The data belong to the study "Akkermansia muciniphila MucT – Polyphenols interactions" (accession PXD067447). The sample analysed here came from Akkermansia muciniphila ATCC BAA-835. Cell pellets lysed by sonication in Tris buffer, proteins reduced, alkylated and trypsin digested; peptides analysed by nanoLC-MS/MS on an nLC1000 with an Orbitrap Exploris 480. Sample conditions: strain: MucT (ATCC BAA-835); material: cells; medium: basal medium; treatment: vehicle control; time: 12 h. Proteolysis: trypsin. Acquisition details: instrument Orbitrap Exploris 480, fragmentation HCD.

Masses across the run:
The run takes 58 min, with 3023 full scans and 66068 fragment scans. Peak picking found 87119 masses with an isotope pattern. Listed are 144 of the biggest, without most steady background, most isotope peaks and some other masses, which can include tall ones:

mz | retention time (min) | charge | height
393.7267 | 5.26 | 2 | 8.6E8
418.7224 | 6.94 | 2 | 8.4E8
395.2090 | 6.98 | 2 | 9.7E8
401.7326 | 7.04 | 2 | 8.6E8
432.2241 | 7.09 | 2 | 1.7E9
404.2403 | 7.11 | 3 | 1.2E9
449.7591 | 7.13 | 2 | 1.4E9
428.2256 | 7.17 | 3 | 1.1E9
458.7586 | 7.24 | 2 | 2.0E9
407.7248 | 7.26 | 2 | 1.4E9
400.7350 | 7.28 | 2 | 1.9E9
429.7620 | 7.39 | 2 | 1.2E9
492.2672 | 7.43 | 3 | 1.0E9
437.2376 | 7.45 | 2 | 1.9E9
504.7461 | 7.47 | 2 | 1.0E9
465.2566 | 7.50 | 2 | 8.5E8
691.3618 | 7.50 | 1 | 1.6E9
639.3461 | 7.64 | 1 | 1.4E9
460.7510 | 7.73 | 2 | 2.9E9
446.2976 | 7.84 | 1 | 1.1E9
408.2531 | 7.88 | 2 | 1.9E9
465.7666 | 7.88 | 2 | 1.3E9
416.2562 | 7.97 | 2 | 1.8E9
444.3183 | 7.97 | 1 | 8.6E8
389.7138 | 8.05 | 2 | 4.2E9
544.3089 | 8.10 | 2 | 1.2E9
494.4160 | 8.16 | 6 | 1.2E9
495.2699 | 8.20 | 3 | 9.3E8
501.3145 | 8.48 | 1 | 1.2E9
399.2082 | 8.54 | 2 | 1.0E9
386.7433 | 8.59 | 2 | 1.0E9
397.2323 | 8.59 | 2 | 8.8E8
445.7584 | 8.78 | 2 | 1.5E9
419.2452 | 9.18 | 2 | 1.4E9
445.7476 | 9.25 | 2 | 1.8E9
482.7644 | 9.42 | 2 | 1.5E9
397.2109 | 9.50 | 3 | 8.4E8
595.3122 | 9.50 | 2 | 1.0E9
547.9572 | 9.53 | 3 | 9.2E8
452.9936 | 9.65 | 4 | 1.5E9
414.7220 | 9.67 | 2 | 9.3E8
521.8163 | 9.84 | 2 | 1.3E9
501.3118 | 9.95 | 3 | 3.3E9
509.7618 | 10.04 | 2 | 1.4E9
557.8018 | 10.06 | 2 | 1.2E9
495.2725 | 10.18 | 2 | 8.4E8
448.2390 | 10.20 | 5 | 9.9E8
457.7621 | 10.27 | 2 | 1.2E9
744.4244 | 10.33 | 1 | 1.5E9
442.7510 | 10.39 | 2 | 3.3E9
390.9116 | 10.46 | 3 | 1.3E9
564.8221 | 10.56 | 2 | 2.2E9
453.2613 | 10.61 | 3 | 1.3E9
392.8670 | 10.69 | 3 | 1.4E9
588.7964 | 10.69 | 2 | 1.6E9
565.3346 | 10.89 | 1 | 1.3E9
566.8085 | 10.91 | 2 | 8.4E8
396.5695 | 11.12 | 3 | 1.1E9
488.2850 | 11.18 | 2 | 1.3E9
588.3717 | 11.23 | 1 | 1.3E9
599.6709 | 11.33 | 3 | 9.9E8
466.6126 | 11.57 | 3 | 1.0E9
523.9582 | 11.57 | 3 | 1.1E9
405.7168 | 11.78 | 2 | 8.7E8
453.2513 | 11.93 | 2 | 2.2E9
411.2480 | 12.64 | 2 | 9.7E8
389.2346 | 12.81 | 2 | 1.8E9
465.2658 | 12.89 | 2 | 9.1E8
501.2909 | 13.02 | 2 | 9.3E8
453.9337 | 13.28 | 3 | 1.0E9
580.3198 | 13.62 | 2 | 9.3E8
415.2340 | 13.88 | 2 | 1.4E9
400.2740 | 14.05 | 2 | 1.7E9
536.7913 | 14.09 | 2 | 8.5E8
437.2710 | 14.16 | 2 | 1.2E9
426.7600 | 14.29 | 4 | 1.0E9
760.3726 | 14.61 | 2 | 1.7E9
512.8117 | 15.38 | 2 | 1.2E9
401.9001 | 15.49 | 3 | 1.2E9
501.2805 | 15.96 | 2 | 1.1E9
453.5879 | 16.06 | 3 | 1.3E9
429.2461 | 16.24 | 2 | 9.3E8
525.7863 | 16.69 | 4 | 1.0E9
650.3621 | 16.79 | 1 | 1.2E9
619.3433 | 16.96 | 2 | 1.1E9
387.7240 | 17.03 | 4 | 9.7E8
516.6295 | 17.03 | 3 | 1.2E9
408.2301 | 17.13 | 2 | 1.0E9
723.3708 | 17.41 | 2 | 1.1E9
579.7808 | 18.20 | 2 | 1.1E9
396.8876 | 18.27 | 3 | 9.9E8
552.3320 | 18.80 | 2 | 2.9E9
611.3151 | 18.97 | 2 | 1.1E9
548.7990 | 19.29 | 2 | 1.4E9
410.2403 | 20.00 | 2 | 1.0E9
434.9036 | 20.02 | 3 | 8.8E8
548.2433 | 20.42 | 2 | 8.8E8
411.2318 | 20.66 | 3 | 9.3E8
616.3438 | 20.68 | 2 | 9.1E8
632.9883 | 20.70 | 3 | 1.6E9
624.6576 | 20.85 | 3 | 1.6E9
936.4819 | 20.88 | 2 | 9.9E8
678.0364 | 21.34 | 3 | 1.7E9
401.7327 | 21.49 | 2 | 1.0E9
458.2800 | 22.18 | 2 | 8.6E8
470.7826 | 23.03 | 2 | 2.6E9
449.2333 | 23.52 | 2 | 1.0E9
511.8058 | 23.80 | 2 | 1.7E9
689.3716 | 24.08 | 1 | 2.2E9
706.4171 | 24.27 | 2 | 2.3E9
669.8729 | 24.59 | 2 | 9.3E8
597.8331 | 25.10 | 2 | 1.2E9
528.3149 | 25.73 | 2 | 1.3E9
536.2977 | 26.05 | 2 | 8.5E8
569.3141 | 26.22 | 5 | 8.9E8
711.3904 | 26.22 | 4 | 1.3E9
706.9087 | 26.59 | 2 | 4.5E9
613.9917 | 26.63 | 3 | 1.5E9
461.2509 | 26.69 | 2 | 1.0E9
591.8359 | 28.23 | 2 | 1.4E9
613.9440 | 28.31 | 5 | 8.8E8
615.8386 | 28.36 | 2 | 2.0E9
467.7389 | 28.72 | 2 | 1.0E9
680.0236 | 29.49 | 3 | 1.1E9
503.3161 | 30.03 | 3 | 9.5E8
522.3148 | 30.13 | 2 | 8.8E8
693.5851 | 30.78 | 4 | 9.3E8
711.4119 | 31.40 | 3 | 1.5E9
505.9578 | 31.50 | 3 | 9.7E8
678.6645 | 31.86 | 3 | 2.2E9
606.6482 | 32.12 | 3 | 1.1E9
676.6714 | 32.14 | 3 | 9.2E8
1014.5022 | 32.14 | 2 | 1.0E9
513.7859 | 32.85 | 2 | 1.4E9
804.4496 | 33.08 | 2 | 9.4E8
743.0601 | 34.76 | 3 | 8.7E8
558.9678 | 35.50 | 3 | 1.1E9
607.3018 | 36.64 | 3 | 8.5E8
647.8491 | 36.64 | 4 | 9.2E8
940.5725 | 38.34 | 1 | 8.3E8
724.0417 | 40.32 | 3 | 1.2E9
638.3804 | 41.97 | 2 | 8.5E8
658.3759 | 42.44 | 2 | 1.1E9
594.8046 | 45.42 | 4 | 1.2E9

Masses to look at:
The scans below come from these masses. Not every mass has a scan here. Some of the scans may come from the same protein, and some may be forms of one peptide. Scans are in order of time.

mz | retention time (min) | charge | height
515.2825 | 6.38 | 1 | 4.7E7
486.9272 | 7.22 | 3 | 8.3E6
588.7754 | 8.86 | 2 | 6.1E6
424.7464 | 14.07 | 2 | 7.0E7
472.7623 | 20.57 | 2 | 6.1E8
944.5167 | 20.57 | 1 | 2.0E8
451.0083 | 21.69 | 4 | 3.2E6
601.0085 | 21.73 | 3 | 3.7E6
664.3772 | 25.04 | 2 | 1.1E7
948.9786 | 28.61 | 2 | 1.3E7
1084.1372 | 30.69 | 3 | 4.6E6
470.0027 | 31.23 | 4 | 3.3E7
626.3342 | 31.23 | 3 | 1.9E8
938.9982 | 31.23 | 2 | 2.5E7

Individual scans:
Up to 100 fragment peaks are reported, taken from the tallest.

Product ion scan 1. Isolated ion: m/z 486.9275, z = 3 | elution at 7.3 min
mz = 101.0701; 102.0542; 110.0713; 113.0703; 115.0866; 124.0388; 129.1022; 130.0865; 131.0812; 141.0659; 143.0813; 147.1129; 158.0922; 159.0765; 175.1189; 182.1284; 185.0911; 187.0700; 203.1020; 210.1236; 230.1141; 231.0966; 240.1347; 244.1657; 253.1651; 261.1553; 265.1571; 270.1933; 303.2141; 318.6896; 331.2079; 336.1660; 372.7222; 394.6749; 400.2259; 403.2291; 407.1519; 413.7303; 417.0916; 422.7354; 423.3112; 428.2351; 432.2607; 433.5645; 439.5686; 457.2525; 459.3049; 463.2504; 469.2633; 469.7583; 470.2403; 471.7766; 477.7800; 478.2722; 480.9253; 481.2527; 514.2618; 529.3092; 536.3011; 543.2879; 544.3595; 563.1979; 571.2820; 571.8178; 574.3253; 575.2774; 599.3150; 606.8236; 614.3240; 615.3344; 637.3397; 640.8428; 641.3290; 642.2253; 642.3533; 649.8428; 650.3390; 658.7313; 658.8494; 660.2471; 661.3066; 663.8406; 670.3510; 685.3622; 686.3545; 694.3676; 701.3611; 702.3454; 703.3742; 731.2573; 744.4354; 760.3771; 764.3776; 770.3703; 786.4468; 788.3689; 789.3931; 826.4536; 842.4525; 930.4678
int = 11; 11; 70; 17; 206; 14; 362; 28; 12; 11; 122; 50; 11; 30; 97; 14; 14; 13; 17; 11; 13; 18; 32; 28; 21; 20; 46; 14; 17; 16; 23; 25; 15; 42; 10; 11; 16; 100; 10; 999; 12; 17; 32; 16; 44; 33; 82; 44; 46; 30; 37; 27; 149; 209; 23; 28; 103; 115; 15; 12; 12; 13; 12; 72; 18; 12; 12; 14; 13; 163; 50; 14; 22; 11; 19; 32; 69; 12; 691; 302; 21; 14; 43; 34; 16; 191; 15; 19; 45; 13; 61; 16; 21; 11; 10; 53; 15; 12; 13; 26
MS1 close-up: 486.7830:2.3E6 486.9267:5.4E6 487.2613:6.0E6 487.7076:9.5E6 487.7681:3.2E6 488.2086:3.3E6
Peak identities:
y(1) +R	175.1189
y(4) +SAV	432.2607
y(5) +P	529.3092
y(5)^2+	265.1571
y(7) +EK	786.4468
y(8)^2+ +R	471.7766
y(9)^2+ +E	536.3011
y(10)^2+ +A	571.8178
y(11)^2+ +S	615.3344
y(12)^2+ +S	658.8494
y(12)^3+	439.5686
y(13)^2+ +A	694.3676
y(13)^3+	463.2504
b(2) +AA	143.0813
b(3) +S	230.1141
b(9)	930.4678
b(10)^2+ +P	514.2618
y(1)-17	158.0922
y(11)-17^2+	606.8236
y(12)-18^2+	649.8428
y(12)-17^2+	650.3390
y(13)-18^2+	685.3622
a(2)	115.0866
parent-18^3+	480.9253
parent-17^3+	481.2527
int(EREK)	543.2879
immonium E	102.0542
Candidate: AASSAEREKPSAVR, 99%
Protein: Sel1 domain protein repeat-containing protein (Amuc_0225, B2UMB9)

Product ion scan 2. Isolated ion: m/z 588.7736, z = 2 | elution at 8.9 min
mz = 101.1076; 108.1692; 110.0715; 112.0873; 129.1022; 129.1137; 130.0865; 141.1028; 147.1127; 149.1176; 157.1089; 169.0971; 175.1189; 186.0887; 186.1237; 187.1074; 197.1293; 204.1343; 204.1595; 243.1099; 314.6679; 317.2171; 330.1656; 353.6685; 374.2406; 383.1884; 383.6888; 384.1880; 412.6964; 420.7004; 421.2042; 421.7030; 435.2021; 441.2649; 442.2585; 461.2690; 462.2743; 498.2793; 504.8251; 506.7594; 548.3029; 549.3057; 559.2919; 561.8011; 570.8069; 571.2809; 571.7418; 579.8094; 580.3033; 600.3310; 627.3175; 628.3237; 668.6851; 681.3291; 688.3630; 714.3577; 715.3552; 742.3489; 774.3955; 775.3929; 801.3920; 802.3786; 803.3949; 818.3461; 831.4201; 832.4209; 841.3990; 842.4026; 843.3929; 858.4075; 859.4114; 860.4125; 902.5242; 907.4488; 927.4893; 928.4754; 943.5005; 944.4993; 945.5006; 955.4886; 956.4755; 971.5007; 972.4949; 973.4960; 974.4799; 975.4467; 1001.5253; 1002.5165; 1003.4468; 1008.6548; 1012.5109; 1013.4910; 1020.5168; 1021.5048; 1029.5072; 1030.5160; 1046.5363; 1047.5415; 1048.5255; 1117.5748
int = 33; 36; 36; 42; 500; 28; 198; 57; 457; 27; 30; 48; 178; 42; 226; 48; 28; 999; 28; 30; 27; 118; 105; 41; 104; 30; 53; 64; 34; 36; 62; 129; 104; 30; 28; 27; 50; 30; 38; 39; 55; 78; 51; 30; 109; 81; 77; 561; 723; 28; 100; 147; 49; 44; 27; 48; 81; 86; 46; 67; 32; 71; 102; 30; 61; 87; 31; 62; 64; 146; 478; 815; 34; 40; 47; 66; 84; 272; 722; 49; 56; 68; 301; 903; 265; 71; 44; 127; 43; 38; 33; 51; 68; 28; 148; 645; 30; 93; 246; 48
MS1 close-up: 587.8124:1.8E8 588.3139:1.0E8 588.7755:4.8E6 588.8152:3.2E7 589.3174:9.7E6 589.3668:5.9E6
Peak identities:
y(1) +R	175.1189
y(3) +ME	435.2021
y(5)^2+ +RD	353.6685
b(2) +GQ	186.0887
b(3) +G	243.1099
b(6) +VER	627.3175
b(7) +D	742.3489
y(1)-18	157.1089
y(6)-17	818.3461
a(7)	714.3577
immonium R-17	112.0873
immonium R	129.1137
Candidate: GQGVERDMER, 90%
Protein: Sel1 domain protein repeat-containing protein (Amuc_0225, B2UMB9)

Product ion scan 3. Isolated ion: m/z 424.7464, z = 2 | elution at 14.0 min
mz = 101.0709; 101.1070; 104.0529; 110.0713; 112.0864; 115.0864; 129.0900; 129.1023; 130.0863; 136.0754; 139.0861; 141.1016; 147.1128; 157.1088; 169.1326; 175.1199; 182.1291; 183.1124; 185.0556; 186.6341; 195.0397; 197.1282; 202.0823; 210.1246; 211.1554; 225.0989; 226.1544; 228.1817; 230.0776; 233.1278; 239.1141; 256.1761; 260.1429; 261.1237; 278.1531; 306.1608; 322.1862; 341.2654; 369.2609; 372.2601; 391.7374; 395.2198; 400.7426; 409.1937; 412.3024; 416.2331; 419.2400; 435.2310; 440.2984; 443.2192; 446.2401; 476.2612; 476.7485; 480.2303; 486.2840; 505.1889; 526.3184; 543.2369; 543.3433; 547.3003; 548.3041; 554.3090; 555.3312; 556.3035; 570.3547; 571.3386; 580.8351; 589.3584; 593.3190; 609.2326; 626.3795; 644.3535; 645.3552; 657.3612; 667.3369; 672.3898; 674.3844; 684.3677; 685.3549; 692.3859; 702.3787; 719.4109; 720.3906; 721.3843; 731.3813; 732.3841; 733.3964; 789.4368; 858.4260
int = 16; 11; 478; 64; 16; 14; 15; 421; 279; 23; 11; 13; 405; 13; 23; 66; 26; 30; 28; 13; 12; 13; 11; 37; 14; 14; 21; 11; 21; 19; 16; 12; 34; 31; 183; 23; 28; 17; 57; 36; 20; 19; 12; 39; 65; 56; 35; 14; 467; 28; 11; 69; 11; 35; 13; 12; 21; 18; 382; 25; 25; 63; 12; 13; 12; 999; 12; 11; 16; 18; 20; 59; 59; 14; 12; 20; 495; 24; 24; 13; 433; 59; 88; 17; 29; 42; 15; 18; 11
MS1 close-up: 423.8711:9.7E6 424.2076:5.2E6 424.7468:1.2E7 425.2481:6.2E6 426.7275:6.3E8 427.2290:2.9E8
Peak identities:
y(1) +K	147.1128
y(2) +M	278.1531
y(3) +M	409.1937
y(4) +A	480.2303
y(5) +L	593.3190
y(6) +V	692.3859
b(2) +RV	256.1761
b(3) +L	369.2609
b(4) +A	440.2984
b(5) +M	571.3386
b(6) +M	702.3787
y(1)-18	129.1023
y(1)-17	130.0863
y(2)-18	260.1429
y(2)-17	261.1237
b(5)-17	554.3090
b(6)-18	684.3677
b(6)-17	685.3549
a(2)	228.1817
a(3)	341.2654
a(4)	412.3024
a(5)	543.3433
a(6)	674.3844
parent-17^2+	416.2331
immonium K	101.1070
immonium M	104.0529
immonium R-17	112.0864
Candidate: RVLAMMK, 99%
Protein: 4Fe-4S ferredoxin iron-sulfur binding domain protein (Amuc_0984, B2UQS8)
Probable co-eluting peptide: DNATHSPAGPFR, charge 3, m/z 423.87; its peaks: y(1) 175.1199, b(2) 230.0776, y(2) 322.1862, y(3) 419.2400, y(4) 476.2612, y(5) 547.3003, y(6) 644.3535, y(7) 731.3813

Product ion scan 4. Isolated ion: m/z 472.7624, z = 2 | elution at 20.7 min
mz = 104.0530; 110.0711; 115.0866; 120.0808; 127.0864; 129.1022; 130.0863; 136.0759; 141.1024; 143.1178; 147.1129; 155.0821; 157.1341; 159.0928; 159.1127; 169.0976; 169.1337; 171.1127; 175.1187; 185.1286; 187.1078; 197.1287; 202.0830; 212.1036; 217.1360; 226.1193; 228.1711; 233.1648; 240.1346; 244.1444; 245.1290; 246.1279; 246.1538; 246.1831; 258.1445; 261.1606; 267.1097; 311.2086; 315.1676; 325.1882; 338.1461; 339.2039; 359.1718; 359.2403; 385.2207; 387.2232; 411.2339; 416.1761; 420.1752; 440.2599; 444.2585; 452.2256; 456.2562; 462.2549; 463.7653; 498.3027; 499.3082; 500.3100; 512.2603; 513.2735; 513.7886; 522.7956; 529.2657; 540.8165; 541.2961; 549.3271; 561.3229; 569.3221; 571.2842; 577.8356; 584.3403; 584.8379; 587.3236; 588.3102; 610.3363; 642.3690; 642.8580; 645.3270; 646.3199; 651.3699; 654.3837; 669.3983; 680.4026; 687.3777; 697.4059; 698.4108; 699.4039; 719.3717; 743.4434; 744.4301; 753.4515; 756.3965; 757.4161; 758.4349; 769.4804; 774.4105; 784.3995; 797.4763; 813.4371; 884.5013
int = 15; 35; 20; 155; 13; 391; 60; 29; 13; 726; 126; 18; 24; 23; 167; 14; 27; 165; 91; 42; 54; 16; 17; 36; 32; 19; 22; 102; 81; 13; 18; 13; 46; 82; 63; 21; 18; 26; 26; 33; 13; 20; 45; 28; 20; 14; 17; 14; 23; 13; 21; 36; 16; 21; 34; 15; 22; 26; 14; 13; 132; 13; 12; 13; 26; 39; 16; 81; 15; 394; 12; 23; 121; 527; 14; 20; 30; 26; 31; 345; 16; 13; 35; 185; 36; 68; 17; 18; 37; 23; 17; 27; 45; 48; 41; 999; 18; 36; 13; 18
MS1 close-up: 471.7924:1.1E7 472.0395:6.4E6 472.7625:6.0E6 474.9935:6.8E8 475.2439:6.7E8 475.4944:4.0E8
Peak identities:
y(1) +R	175.1187
y(2) +A	246.1538
y(3) +I	359.2403
y(5) +DN	588.3102
y(6) +V	687.3777
y(7) +S	774.4105
b(2) +GI	171.1127
b(3) +S	258.1445
y(4)-17	456.2562
y(5)-17	571.2842
y(7)-18	756.3965
b(3)-18	240.1346
b(4)-18	339.2039
a(2)	143.1178
int(IA-28)	157.1341
int(SV-28)	159.1127
int(SV-18)	169.0976
int(IA)	185.1286
int(SV)	187.1078
int(SVDN)	416.1761
Candidate: GISVDNIAR, 99%
Protein: 4Fe-4S ferredoxin iron-sulfur binding domain protein (Amuc_0984, B2UQS8)

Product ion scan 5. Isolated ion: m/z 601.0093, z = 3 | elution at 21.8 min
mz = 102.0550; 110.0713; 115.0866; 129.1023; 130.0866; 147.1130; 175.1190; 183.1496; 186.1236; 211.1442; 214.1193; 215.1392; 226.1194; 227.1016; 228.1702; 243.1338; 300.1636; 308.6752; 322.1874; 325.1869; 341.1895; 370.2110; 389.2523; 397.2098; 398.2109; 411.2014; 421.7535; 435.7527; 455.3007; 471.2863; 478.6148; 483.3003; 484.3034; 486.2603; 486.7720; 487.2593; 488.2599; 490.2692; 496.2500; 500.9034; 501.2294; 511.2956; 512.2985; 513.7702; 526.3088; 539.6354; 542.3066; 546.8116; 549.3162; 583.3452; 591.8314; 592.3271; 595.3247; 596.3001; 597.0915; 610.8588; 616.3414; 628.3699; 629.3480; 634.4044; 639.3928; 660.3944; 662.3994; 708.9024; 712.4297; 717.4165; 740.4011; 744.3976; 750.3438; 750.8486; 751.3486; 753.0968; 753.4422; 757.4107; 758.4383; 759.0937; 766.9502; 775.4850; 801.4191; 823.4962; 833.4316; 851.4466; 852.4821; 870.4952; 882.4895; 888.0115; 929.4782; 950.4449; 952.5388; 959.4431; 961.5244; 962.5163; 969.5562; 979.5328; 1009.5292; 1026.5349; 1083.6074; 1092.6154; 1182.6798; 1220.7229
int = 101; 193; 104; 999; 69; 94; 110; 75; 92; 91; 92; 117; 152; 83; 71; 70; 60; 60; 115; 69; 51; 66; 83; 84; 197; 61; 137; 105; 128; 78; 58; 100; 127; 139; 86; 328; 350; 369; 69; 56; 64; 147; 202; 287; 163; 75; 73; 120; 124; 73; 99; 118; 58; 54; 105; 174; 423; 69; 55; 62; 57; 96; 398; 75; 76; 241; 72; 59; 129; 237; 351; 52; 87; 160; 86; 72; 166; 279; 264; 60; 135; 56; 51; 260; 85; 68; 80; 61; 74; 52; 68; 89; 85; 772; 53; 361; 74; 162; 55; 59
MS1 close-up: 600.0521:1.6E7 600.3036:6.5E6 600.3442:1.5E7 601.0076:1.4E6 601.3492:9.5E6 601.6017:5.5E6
Peak identities:
y(1) +K	147.1130
y(5)	616.3414
y(5)^2+	308.6752
y(6) +Q	744.3976
y(7) +G	801.4191
y(8) +Q	929.4782
y(9) +P	1026.5349
y(9)^2+	513.7702
y(14)^3+	539.6354
b(3) +IAH	322.1874
b(5) +LN	549.3162
b(6) +L	662.3994
b(7) +L	775.4850
y(1)-18	129.1023
y(1)-17	130.0866
y(5)-17^2+	300.1636
a(6)	634.4044
parent-17^3+	595.3247
int(PQGQ)	411.2014
immonium E	102.0550
immonium H	110.0713
Candidate: IAHLNLLPQGQPERSK, 99%
Protein: 4Fe-4S ferredoxin iron-sulfur binding domain protein (Amuc_0984, B2UQS8)

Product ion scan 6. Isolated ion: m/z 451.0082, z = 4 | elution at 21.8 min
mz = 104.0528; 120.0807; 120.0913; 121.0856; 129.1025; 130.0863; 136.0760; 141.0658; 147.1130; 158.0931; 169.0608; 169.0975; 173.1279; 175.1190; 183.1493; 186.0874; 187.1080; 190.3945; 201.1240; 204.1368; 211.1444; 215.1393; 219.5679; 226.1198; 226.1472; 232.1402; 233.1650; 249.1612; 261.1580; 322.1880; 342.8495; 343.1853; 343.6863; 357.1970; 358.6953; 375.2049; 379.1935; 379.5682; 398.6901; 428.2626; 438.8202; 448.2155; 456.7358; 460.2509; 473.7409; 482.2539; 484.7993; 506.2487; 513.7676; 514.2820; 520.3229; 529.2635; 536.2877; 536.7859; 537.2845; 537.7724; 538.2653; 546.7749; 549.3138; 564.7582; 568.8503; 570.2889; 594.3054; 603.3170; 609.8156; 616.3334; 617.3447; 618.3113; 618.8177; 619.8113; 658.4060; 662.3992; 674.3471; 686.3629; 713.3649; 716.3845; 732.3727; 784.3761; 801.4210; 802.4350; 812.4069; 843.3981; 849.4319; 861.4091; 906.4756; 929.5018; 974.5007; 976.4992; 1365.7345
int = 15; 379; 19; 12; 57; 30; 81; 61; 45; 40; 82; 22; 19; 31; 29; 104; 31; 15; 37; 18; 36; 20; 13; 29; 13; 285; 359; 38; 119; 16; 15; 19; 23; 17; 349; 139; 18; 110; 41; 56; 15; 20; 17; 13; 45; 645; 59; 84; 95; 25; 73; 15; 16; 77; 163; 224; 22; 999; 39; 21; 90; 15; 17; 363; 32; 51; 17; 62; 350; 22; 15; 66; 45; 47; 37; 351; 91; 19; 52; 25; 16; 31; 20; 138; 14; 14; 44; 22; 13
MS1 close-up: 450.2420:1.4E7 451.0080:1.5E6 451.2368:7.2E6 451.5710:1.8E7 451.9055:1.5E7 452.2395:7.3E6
Same neutral mass as scan 5, at another charge and at about the same time. The peaks in common include that scan's b(3), b(5), b(6), y(1), y(7) and y(9)^2+.
Peak identities:
y(1) +K	147.1130
y(7)	801.4210
y(9)^2+ +PQ	513.7676
y(9)^3+	342.8495
b(3) +IAH	322.1880
b(5) +LN	549.3138
b(6) +L	662.3992
y(1)-18	129.1025
y(1)-17	130.0863
b(8)-17^2+	428.2626
Candidate: IAHLNLLPQGQPERSK, 90%
Protein: 4Fe-4S ferredoxin iron-sulfur binding domain protein (Amuc_0984, B2UQS8)

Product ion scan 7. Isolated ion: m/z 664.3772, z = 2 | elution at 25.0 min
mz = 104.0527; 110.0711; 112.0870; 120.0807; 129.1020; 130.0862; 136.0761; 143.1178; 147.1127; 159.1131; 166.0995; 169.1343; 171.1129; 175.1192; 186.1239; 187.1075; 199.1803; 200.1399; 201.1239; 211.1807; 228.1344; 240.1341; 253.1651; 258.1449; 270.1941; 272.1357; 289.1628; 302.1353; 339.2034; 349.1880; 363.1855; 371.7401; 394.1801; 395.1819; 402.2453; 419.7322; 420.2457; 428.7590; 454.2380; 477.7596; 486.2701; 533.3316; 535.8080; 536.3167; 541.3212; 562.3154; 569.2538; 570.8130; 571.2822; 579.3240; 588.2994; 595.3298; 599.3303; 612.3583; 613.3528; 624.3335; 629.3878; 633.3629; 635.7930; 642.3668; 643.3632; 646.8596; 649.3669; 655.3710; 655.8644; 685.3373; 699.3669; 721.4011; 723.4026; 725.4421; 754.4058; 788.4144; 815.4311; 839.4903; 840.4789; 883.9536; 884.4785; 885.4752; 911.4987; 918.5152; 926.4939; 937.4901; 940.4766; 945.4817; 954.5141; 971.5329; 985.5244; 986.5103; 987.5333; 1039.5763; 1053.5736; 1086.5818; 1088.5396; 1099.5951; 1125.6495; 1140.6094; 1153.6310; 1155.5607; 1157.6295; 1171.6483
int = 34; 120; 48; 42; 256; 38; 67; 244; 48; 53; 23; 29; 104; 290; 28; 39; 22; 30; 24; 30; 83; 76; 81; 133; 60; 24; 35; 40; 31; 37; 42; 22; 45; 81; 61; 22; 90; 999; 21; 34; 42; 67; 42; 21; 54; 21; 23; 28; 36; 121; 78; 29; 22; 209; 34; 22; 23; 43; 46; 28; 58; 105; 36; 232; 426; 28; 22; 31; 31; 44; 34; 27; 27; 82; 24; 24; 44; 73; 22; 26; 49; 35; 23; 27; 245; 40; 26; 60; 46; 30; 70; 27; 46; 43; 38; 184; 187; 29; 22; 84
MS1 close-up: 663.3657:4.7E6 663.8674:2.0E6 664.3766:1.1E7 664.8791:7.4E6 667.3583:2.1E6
Against scan 4, this peptide measures about 383.23 Da heavier. Shared peaks include that scan's b(2), b(3) and y(1). Moved by the same mass: scan 4's y(2) to 629.3878 (y(5) here), y(5) to 971.5329 (y(8) here), y(7) to 1157.6295 (y(10) here).
Peak identities:
y(1) +R	175.1192
y(2) +N	289.1628
y(3) +L	402.2453
y(5) +AR	629.3878
y(6)^2+ +I	371.7401
y(7)^2+ +N	428.7590
y(8) +D	971.5329
y(8)^2+	486.2701
y(9)^2+ +V	535.8080
y(10) +S	1157.6295
y(10)^2+	579.3240
b(2) +GI	171.1129
b(3) +S	258.1449
b(7)	699.3669
b(9) +AR	926.4939
b(10) +L	1039.5763
b(11) +N	1153.6310
y(2)-17	272.1357
y(4)-17	541.3212
y(5)-17	612.3583
y(6)-17	725.4421
y(7)-17	839.4903
y(7)-17^2+	420.2457
y(8)-17	954.5141
y(8)-17^2+	477.7596
y(9)-17	1053.5736
y(10)-17	1140.6094
y(10)-17^2+	570.8130
b(3)-18	240.1341
b(4)-18	339.2034
b(6)-17	569.2538
a(2)	143.1178
parent-18^2+	655.3710
parent-17^2+	655.8644
int(SV-28)	159.1131
int(SV)	187.1075
int(NI-28)	200.1399
int(IS)	201.1239
int(NI)	228.1344
int(RL)	270.1941
int(SVD)	302.1353
immonium R-17	112.0870
Candidate: GISVDNIARLNR, 99%
Protein: 4Fe-4S ferredoxin iron-sulfur binding domain protein (Amuc_0984, B2UQS8)

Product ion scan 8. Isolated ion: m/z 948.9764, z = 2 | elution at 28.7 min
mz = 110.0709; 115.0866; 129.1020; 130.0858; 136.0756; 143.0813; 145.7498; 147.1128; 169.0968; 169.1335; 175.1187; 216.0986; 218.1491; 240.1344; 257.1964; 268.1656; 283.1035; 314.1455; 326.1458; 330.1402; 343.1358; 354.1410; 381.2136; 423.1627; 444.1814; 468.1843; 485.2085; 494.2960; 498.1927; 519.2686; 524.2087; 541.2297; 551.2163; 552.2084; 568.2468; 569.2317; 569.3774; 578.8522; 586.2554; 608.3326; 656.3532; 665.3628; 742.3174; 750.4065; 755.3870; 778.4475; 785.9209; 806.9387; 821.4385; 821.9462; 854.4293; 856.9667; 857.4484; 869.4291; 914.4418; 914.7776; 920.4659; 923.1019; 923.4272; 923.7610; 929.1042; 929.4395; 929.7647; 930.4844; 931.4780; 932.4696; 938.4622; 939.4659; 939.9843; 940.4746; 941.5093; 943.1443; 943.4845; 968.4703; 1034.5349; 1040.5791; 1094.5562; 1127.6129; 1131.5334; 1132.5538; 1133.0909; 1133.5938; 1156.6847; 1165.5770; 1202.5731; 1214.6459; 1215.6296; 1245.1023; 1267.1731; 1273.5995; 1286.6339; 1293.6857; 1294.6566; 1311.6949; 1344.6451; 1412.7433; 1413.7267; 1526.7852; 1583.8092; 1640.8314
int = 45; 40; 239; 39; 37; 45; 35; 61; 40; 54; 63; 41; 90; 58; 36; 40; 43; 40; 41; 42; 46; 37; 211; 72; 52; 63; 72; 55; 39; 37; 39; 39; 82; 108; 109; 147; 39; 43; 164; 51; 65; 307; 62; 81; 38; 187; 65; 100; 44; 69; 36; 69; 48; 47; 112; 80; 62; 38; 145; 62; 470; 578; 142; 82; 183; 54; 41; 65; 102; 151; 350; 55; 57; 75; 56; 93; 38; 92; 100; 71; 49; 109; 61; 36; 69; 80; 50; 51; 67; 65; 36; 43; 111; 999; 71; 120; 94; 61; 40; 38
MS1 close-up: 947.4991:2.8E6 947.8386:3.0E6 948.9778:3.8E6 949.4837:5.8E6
Peak identities:
y(1) +K	147.1128
y(2) +A	218.1491
y(3) +Y	381.2136
y(4) +I	494.2960
y(5) +N	608.3326
y(6) +G	665.3628
y(7) +L	778.4475
y(8) +Y	941.5093
y(9) +V	1040.5791
y(10) +S	1127.6129
y(11) +S	1214.6459
y(12) +P	1311.6949
y(12)^2+	656.3532
y(13) +T	1412.7433
y(14) +N	1526.7852
y(15) +G	1583.8092
y(16) +G	1640.8314
b(2) +AA	143.0813
b(4) +NG	314.1455
b(6) +GN	485.2085
b(7) +T	586.2554
y(1)-18	129.1020
y(1)-17	130.0858
y(12)-18	1293.6857
y(12)-17	1294.6566
y(14)-17^2+	755.3870
y(17)-17^2+	869.4291
b(5)-17	354.1410
b(6)-17	468.1843
b(7)-18	568.2468
b(7)-17	569.2317
a(2)	115.0866
parent-17^2+	940.4746
int(NT)	216.0986
int(GGNT)	330.1402
int(NGGN)	343.1358
immonium Y	136.0756
Candidate: AANGGNTPSSVYLGNIYAK, 95%; else AANGGNTPSSVYLGNLYAK, 5%
Protein: Sel1 domain protein repeat-containing protein (Amuc_0225, B2UMB9)
Probable co-eluting peptide: KKVAAAVETSDKEAAAAAYNTFSSAVDK, charge 3, m/z 948.49; its peaks: b(2) 257.1964, b(6) 569.3774, y(8) 854.4293, y(9) 968.4703, y(10) 1131.5334, y(11) 1202.5731, y(12) 1273.5995, y(13) 1344.6451

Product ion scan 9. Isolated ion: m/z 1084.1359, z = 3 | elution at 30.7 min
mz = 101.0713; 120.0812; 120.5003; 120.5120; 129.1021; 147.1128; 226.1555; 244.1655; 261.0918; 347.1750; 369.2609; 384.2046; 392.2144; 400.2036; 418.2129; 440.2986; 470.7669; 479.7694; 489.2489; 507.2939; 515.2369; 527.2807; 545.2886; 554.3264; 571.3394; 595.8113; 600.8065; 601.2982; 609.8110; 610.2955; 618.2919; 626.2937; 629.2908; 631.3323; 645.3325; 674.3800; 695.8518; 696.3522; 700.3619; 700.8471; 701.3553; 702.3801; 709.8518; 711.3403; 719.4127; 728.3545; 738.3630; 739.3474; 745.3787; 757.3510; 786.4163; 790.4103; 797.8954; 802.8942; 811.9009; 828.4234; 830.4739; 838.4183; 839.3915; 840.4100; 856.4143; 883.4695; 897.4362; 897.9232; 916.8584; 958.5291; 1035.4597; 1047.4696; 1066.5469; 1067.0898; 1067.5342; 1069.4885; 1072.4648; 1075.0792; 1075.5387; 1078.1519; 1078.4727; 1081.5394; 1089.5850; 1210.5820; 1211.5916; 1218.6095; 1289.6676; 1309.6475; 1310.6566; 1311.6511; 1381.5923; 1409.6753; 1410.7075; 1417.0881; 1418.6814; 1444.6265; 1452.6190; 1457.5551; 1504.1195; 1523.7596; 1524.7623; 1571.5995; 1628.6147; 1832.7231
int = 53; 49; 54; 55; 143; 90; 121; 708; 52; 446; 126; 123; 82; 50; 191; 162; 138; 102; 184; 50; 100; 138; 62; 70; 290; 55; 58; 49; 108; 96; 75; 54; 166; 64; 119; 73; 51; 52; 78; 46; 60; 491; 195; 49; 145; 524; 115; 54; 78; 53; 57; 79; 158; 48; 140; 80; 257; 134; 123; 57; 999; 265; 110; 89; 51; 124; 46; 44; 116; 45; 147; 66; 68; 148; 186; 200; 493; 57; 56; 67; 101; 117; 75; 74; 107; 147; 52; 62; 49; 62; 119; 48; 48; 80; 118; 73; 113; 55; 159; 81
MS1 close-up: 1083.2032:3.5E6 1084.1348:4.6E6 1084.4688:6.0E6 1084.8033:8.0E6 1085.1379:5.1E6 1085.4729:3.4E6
Peak identities:
y(1) +K	147.1128
y(2) +P	244.1655
y(3) +C	347.1750
y(4) +A	418.2129
y(5) +A	489.2489
y(6) +E	618.2919
b(3) +RVL	369.2609
b(4) +A	440.2986
b(5) +M	571.3394
b(6) +M	702.3801
b(7) +K	830.4739
b(8) +Q	958.5291
b(8)^2+	479.7694
b(15)^2+	839.3915
b(25)^2+	1417.0881
b(26)^2+ +A	1452.6190
b(27)^2+ +C	1504.1195
y(1)-18	129.1021
y(2)-18	226.1555
y(4)-18	400.2036
b(8)-18^2+	470.7669
b(13)-18^2+	728.3545
a(6)	674.3800
immonium Q	101.0713
immonium F	120.0812
Candidate: RVLAMMKQM(+15.99)E(-18.01)AEGFGNCTNQYECEAACPK, 15%; else RVLAMMKQM(+15.99)EAE(-18.01)GFGNCTNQYECEAACPK, 15%
Protein: 4Fe-4S ferredoxin iron-sulfur binding domain protein (Amuc_0984, B2UQS8), if the peptide is right

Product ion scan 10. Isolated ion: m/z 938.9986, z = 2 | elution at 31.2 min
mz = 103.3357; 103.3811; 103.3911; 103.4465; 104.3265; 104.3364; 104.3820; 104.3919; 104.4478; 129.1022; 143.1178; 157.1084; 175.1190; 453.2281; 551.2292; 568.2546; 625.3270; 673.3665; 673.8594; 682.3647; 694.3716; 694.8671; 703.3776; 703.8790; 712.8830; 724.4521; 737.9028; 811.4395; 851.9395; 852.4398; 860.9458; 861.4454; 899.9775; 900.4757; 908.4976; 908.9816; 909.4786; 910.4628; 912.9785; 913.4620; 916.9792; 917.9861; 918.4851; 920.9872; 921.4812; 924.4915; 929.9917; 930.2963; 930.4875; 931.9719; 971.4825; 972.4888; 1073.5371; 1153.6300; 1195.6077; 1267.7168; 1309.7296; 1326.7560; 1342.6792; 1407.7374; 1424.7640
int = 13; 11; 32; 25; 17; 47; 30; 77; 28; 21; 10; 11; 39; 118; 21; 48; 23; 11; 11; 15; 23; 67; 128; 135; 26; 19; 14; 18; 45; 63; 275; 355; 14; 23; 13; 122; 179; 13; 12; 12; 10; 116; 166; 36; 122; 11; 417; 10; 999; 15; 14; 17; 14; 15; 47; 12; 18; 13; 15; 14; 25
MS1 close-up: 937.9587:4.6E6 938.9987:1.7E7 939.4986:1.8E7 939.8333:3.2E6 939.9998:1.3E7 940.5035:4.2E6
Relative to scan 7, this peptide measures about 549.24 Da heavier. Shared peaks include that scan's b(11) and y(1). Shifted by that mass, divided by the ion's charge: scan 7's y(7)^2+ to 703.3776 (y(11)^2+ here).
Peak identities:
y(1) +R	175.1190
y(3) +FM	453.2281
y(4) +D	568.2546
y(11)^2+	703.3776
b(11)	1153.6300
b(12) +R	1309.7296
b(13) +D	1424.7640
b(13)^2+	712.8830
b(15)^2+ +FM	851.9395
y(1)-18	157.1084
y(4)-17	551.2292
y(11)-18^2+	694.3716
y(11)-17^2+	694.8671
b(9)-18	908.4976
b(9)-17	909.4786
b(13)-17	1407.7374
b(13)-18^2+	703.8790
a(2)	143.1178
parent-18^2+	929.9917
parent-17^2+	930.4875
b(15)^2+ 13C	852.4398
Candidate: GISVDNIARLNRDFMR, 90%
Protein: 4Fe-4S ferredoxin iron-sulfur binding domain protein (Amuc_0984, B2UQS8)

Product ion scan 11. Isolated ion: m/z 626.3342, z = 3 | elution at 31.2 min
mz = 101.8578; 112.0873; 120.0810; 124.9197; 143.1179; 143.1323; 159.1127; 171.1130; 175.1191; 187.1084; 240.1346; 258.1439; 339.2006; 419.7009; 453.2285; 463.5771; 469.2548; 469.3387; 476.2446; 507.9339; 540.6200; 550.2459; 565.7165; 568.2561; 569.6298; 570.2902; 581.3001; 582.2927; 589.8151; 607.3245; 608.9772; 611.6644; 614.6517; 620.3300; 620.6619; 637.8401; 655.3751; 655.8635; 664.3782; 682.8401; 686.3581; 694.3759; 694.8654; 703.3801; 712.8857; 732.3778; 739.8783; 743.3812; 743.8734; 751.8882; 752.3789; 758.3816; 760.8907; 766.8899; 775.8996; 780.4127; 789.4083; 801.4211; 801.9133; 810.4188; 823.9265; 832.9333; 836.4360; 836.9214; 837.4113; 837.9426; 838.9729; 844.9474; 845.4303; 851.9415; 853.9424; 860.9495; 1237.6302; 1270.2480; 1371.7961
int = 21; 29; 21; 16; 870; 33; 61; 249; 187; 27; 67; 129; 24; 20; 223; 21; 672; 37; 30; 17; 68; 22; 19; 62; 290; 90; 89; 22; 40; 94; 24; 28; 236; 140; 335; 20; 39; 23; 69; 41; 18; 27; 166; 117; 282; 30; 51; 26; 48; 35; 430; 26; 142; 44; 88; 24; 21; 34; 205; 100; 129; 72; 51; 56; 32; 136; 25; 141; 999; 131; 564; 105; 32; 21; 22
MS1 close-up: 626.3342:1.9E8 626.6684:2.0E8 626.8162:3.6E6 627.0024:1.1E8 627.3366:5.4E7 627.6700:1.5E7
Same neutral mass as scan 10, in a different charge state and at about the same time. The peaks in common include scan 10's b(13)^2+, b(15)^2+, y(1), y(3), y(4) and y(11)^2+.
Peak identities:
y(1) +R	175.1191
y(3) +FM	453.2285
y(4) +D	568.2561
y(6)^2+ +NR	419.7009
y(7)^2+ +L	476.2446
y(9)^2+ +AR	589.8151
y(11)^2+ +NI	703.3801
y(12)^2+ +D	760.8907
y(13)^2+ +V	810.4188
y(13)^3+	540.6200
y(14)^2+ +S	853.9424
y(14)^3+	569.6298
y(15)^3+ +I	607.3245
b(2) +GI	171.1130
b(3) +S	258.1439
b(12)^2+	655.3751
b(13)^2+ +D	712.8857
b(15)^2+ +FM	851.9415
y(4)-18	550.2459
y(9)-17^2+	581.3001
y(10)-17^2+	637.8401
y(11)-18^2+	694.3759
y(11)-17^2+	694.8654
y(12)-18^2+	751.8882
y(13)-18^2+	801.4211
y(13)-17^2+	801.9133
y(14)-18^2+	844.9474
y(14)-17^2+	845.4303
b(3)-18	240.1346
b(4)-18	339.2006
a(2)	143.1179
parent-18^3+	620.3300
parent-17^3+	620.6619
int(SV-28)	159.1127
int(SV)	187.1084
immonium R-17	112.0873
immonium F	120.0810
Candidate: GISVDNIARLNRDFMR, 99%
Protein: 4Fe-4S ferredoxin iron-sulfur binding domain protein (Amuc_0984, B2UQS8)

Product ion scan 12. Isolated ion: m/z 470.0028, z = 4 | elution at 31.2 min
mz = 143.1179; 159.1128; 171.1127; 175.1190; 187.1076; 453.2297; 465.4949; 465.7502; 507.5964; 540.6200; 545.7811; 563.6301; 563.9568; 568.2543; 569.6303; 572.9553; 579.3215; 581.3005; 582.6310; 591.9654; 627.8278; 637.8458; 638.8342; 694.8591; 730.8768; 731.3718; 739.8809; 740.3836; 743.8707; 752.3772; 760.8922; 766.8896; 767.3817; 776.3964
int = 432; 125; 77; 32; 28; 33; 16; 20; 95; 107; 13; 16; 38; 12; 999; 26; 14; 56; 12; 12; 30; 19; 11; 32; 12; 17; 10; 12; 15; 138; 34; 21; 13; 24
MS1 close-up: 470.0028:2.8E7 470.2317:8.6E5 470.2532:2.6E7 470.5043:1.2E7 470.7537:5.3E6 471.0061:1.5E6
The same neutral mass as scan 10, at another charge and at about the same time. The peaks in common include scan 10's y(1), y(3) and y(4).
Peak identities:
y(1) +R	175.1190
y(3) +FM	453.2297
y(4) +D	568.2543
y(12)^2+	760.8922
y(12)^3+	507.5964
y(13)^3+ +V	540.6200
y(14)^3+ +S	569.6303
b(2) +GI	171.1127
y(8)-17^2+	545.7811
y(9)-17^2+	581.3005
y(10)-17^2+	637.8458
y(11)-17^2+	694.8591
y(12)-17^2+	752.3772
a(2)	143.1179
parent-18^4+	465.4949
int(SV-28)	159.1128
int(SV)	187.1076
parent-18^4+ 13C	465.7502
Candidate: GISVDNIARLNRDFMR, 90%
Protein: 4Fe-4S ferredoxin iron-sulfur binding domain protein (Amuc_0984, B2UQS8)

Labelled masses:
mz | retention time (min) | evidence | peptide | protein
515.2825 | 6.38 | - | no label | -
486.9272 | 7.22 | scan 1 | AASSAEREKPSAVR | Sel1 domain protein repeat-containing protein (B2UMB9)
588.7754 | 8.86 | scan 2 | GQGVERDMER | Sel1 domain protein repeat-containing protein (B2UMB9)
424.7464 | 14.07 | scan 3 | RVLAMMK | 4Fe-4S ferredoxin iron-sulfur binding domain protein (B2UQS8)
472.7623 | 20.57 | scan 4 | GISVDNIAR | 4Fe-4S ferredoxin iron-sulfur binding domain protein (B2UQS8)
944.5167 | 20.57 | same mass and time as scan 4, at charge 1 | GISVDNIAR | 4Fe-4S ferredoxin iron-sulfur binding domain protein (B2UQS8)
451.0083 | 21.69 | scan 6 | IAHLNLLPQGQPERSK | 4Fe-4S ferredoxin iron-sulfur binding domain protein (B2UQS8)
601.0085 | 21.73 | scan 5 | IAHLNLLPQGQPERSK | 4Fe-4S ferredoxin iron-sulfur binding domain protein (B2UQS8)
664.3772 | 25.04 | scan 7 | GISVDNIARLNR | 4Fe-4S ferredoxin iron-sulfur binding domain protein (B2UQS8)
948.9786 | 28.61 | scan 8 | AANGGNTPSSVYLGNIYAK | Sel1 domain protein repeat-containing protein (B2UMB9)
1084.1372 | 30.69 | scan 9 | RVLAMMKQM(+15.99)E(-18.01)AEGFGNCTNQYECEAACPK (only a guess) | 4Fe-4S ferredoxin iron-sulfur binding domain protein (B2UQS8), if the peptide is right
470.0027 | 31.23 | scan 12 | GISVDNIARLNRDFMR | 4Fe-4S ferredoxin iron-sulfur binding domain protein (B2UQS8)
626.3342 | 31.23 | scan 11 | GISVDNIARLNRDFMR | 4Fe-4S ferredoxin iron-sulfur binding domain protein (B2UQS8)
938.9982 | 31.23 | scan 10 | GISVDNIARLNRDFMR | 4Fe-4S ferredoxin iron-sulfur binding domain protein (B2UQS8)

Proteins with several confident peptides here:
- Scans 1, 2 and 8: 3 peptides of Sel1 domain protein repeat-containing protein (Amuc_0225, B2UMB9). These scans cover residues 36-49 and 221-249 of its 347 residues.
- Scans 3, 4, 5, 6, 7, 10, 11 and 12: 5 peptides of 4Fe-4S ferredoxin iron-sulfur binding domain protein (Amuc_0984, B2UQS8). These scans cover residues 186-208 and 231-246 of its 255 residues. Scan 9 may belong here too.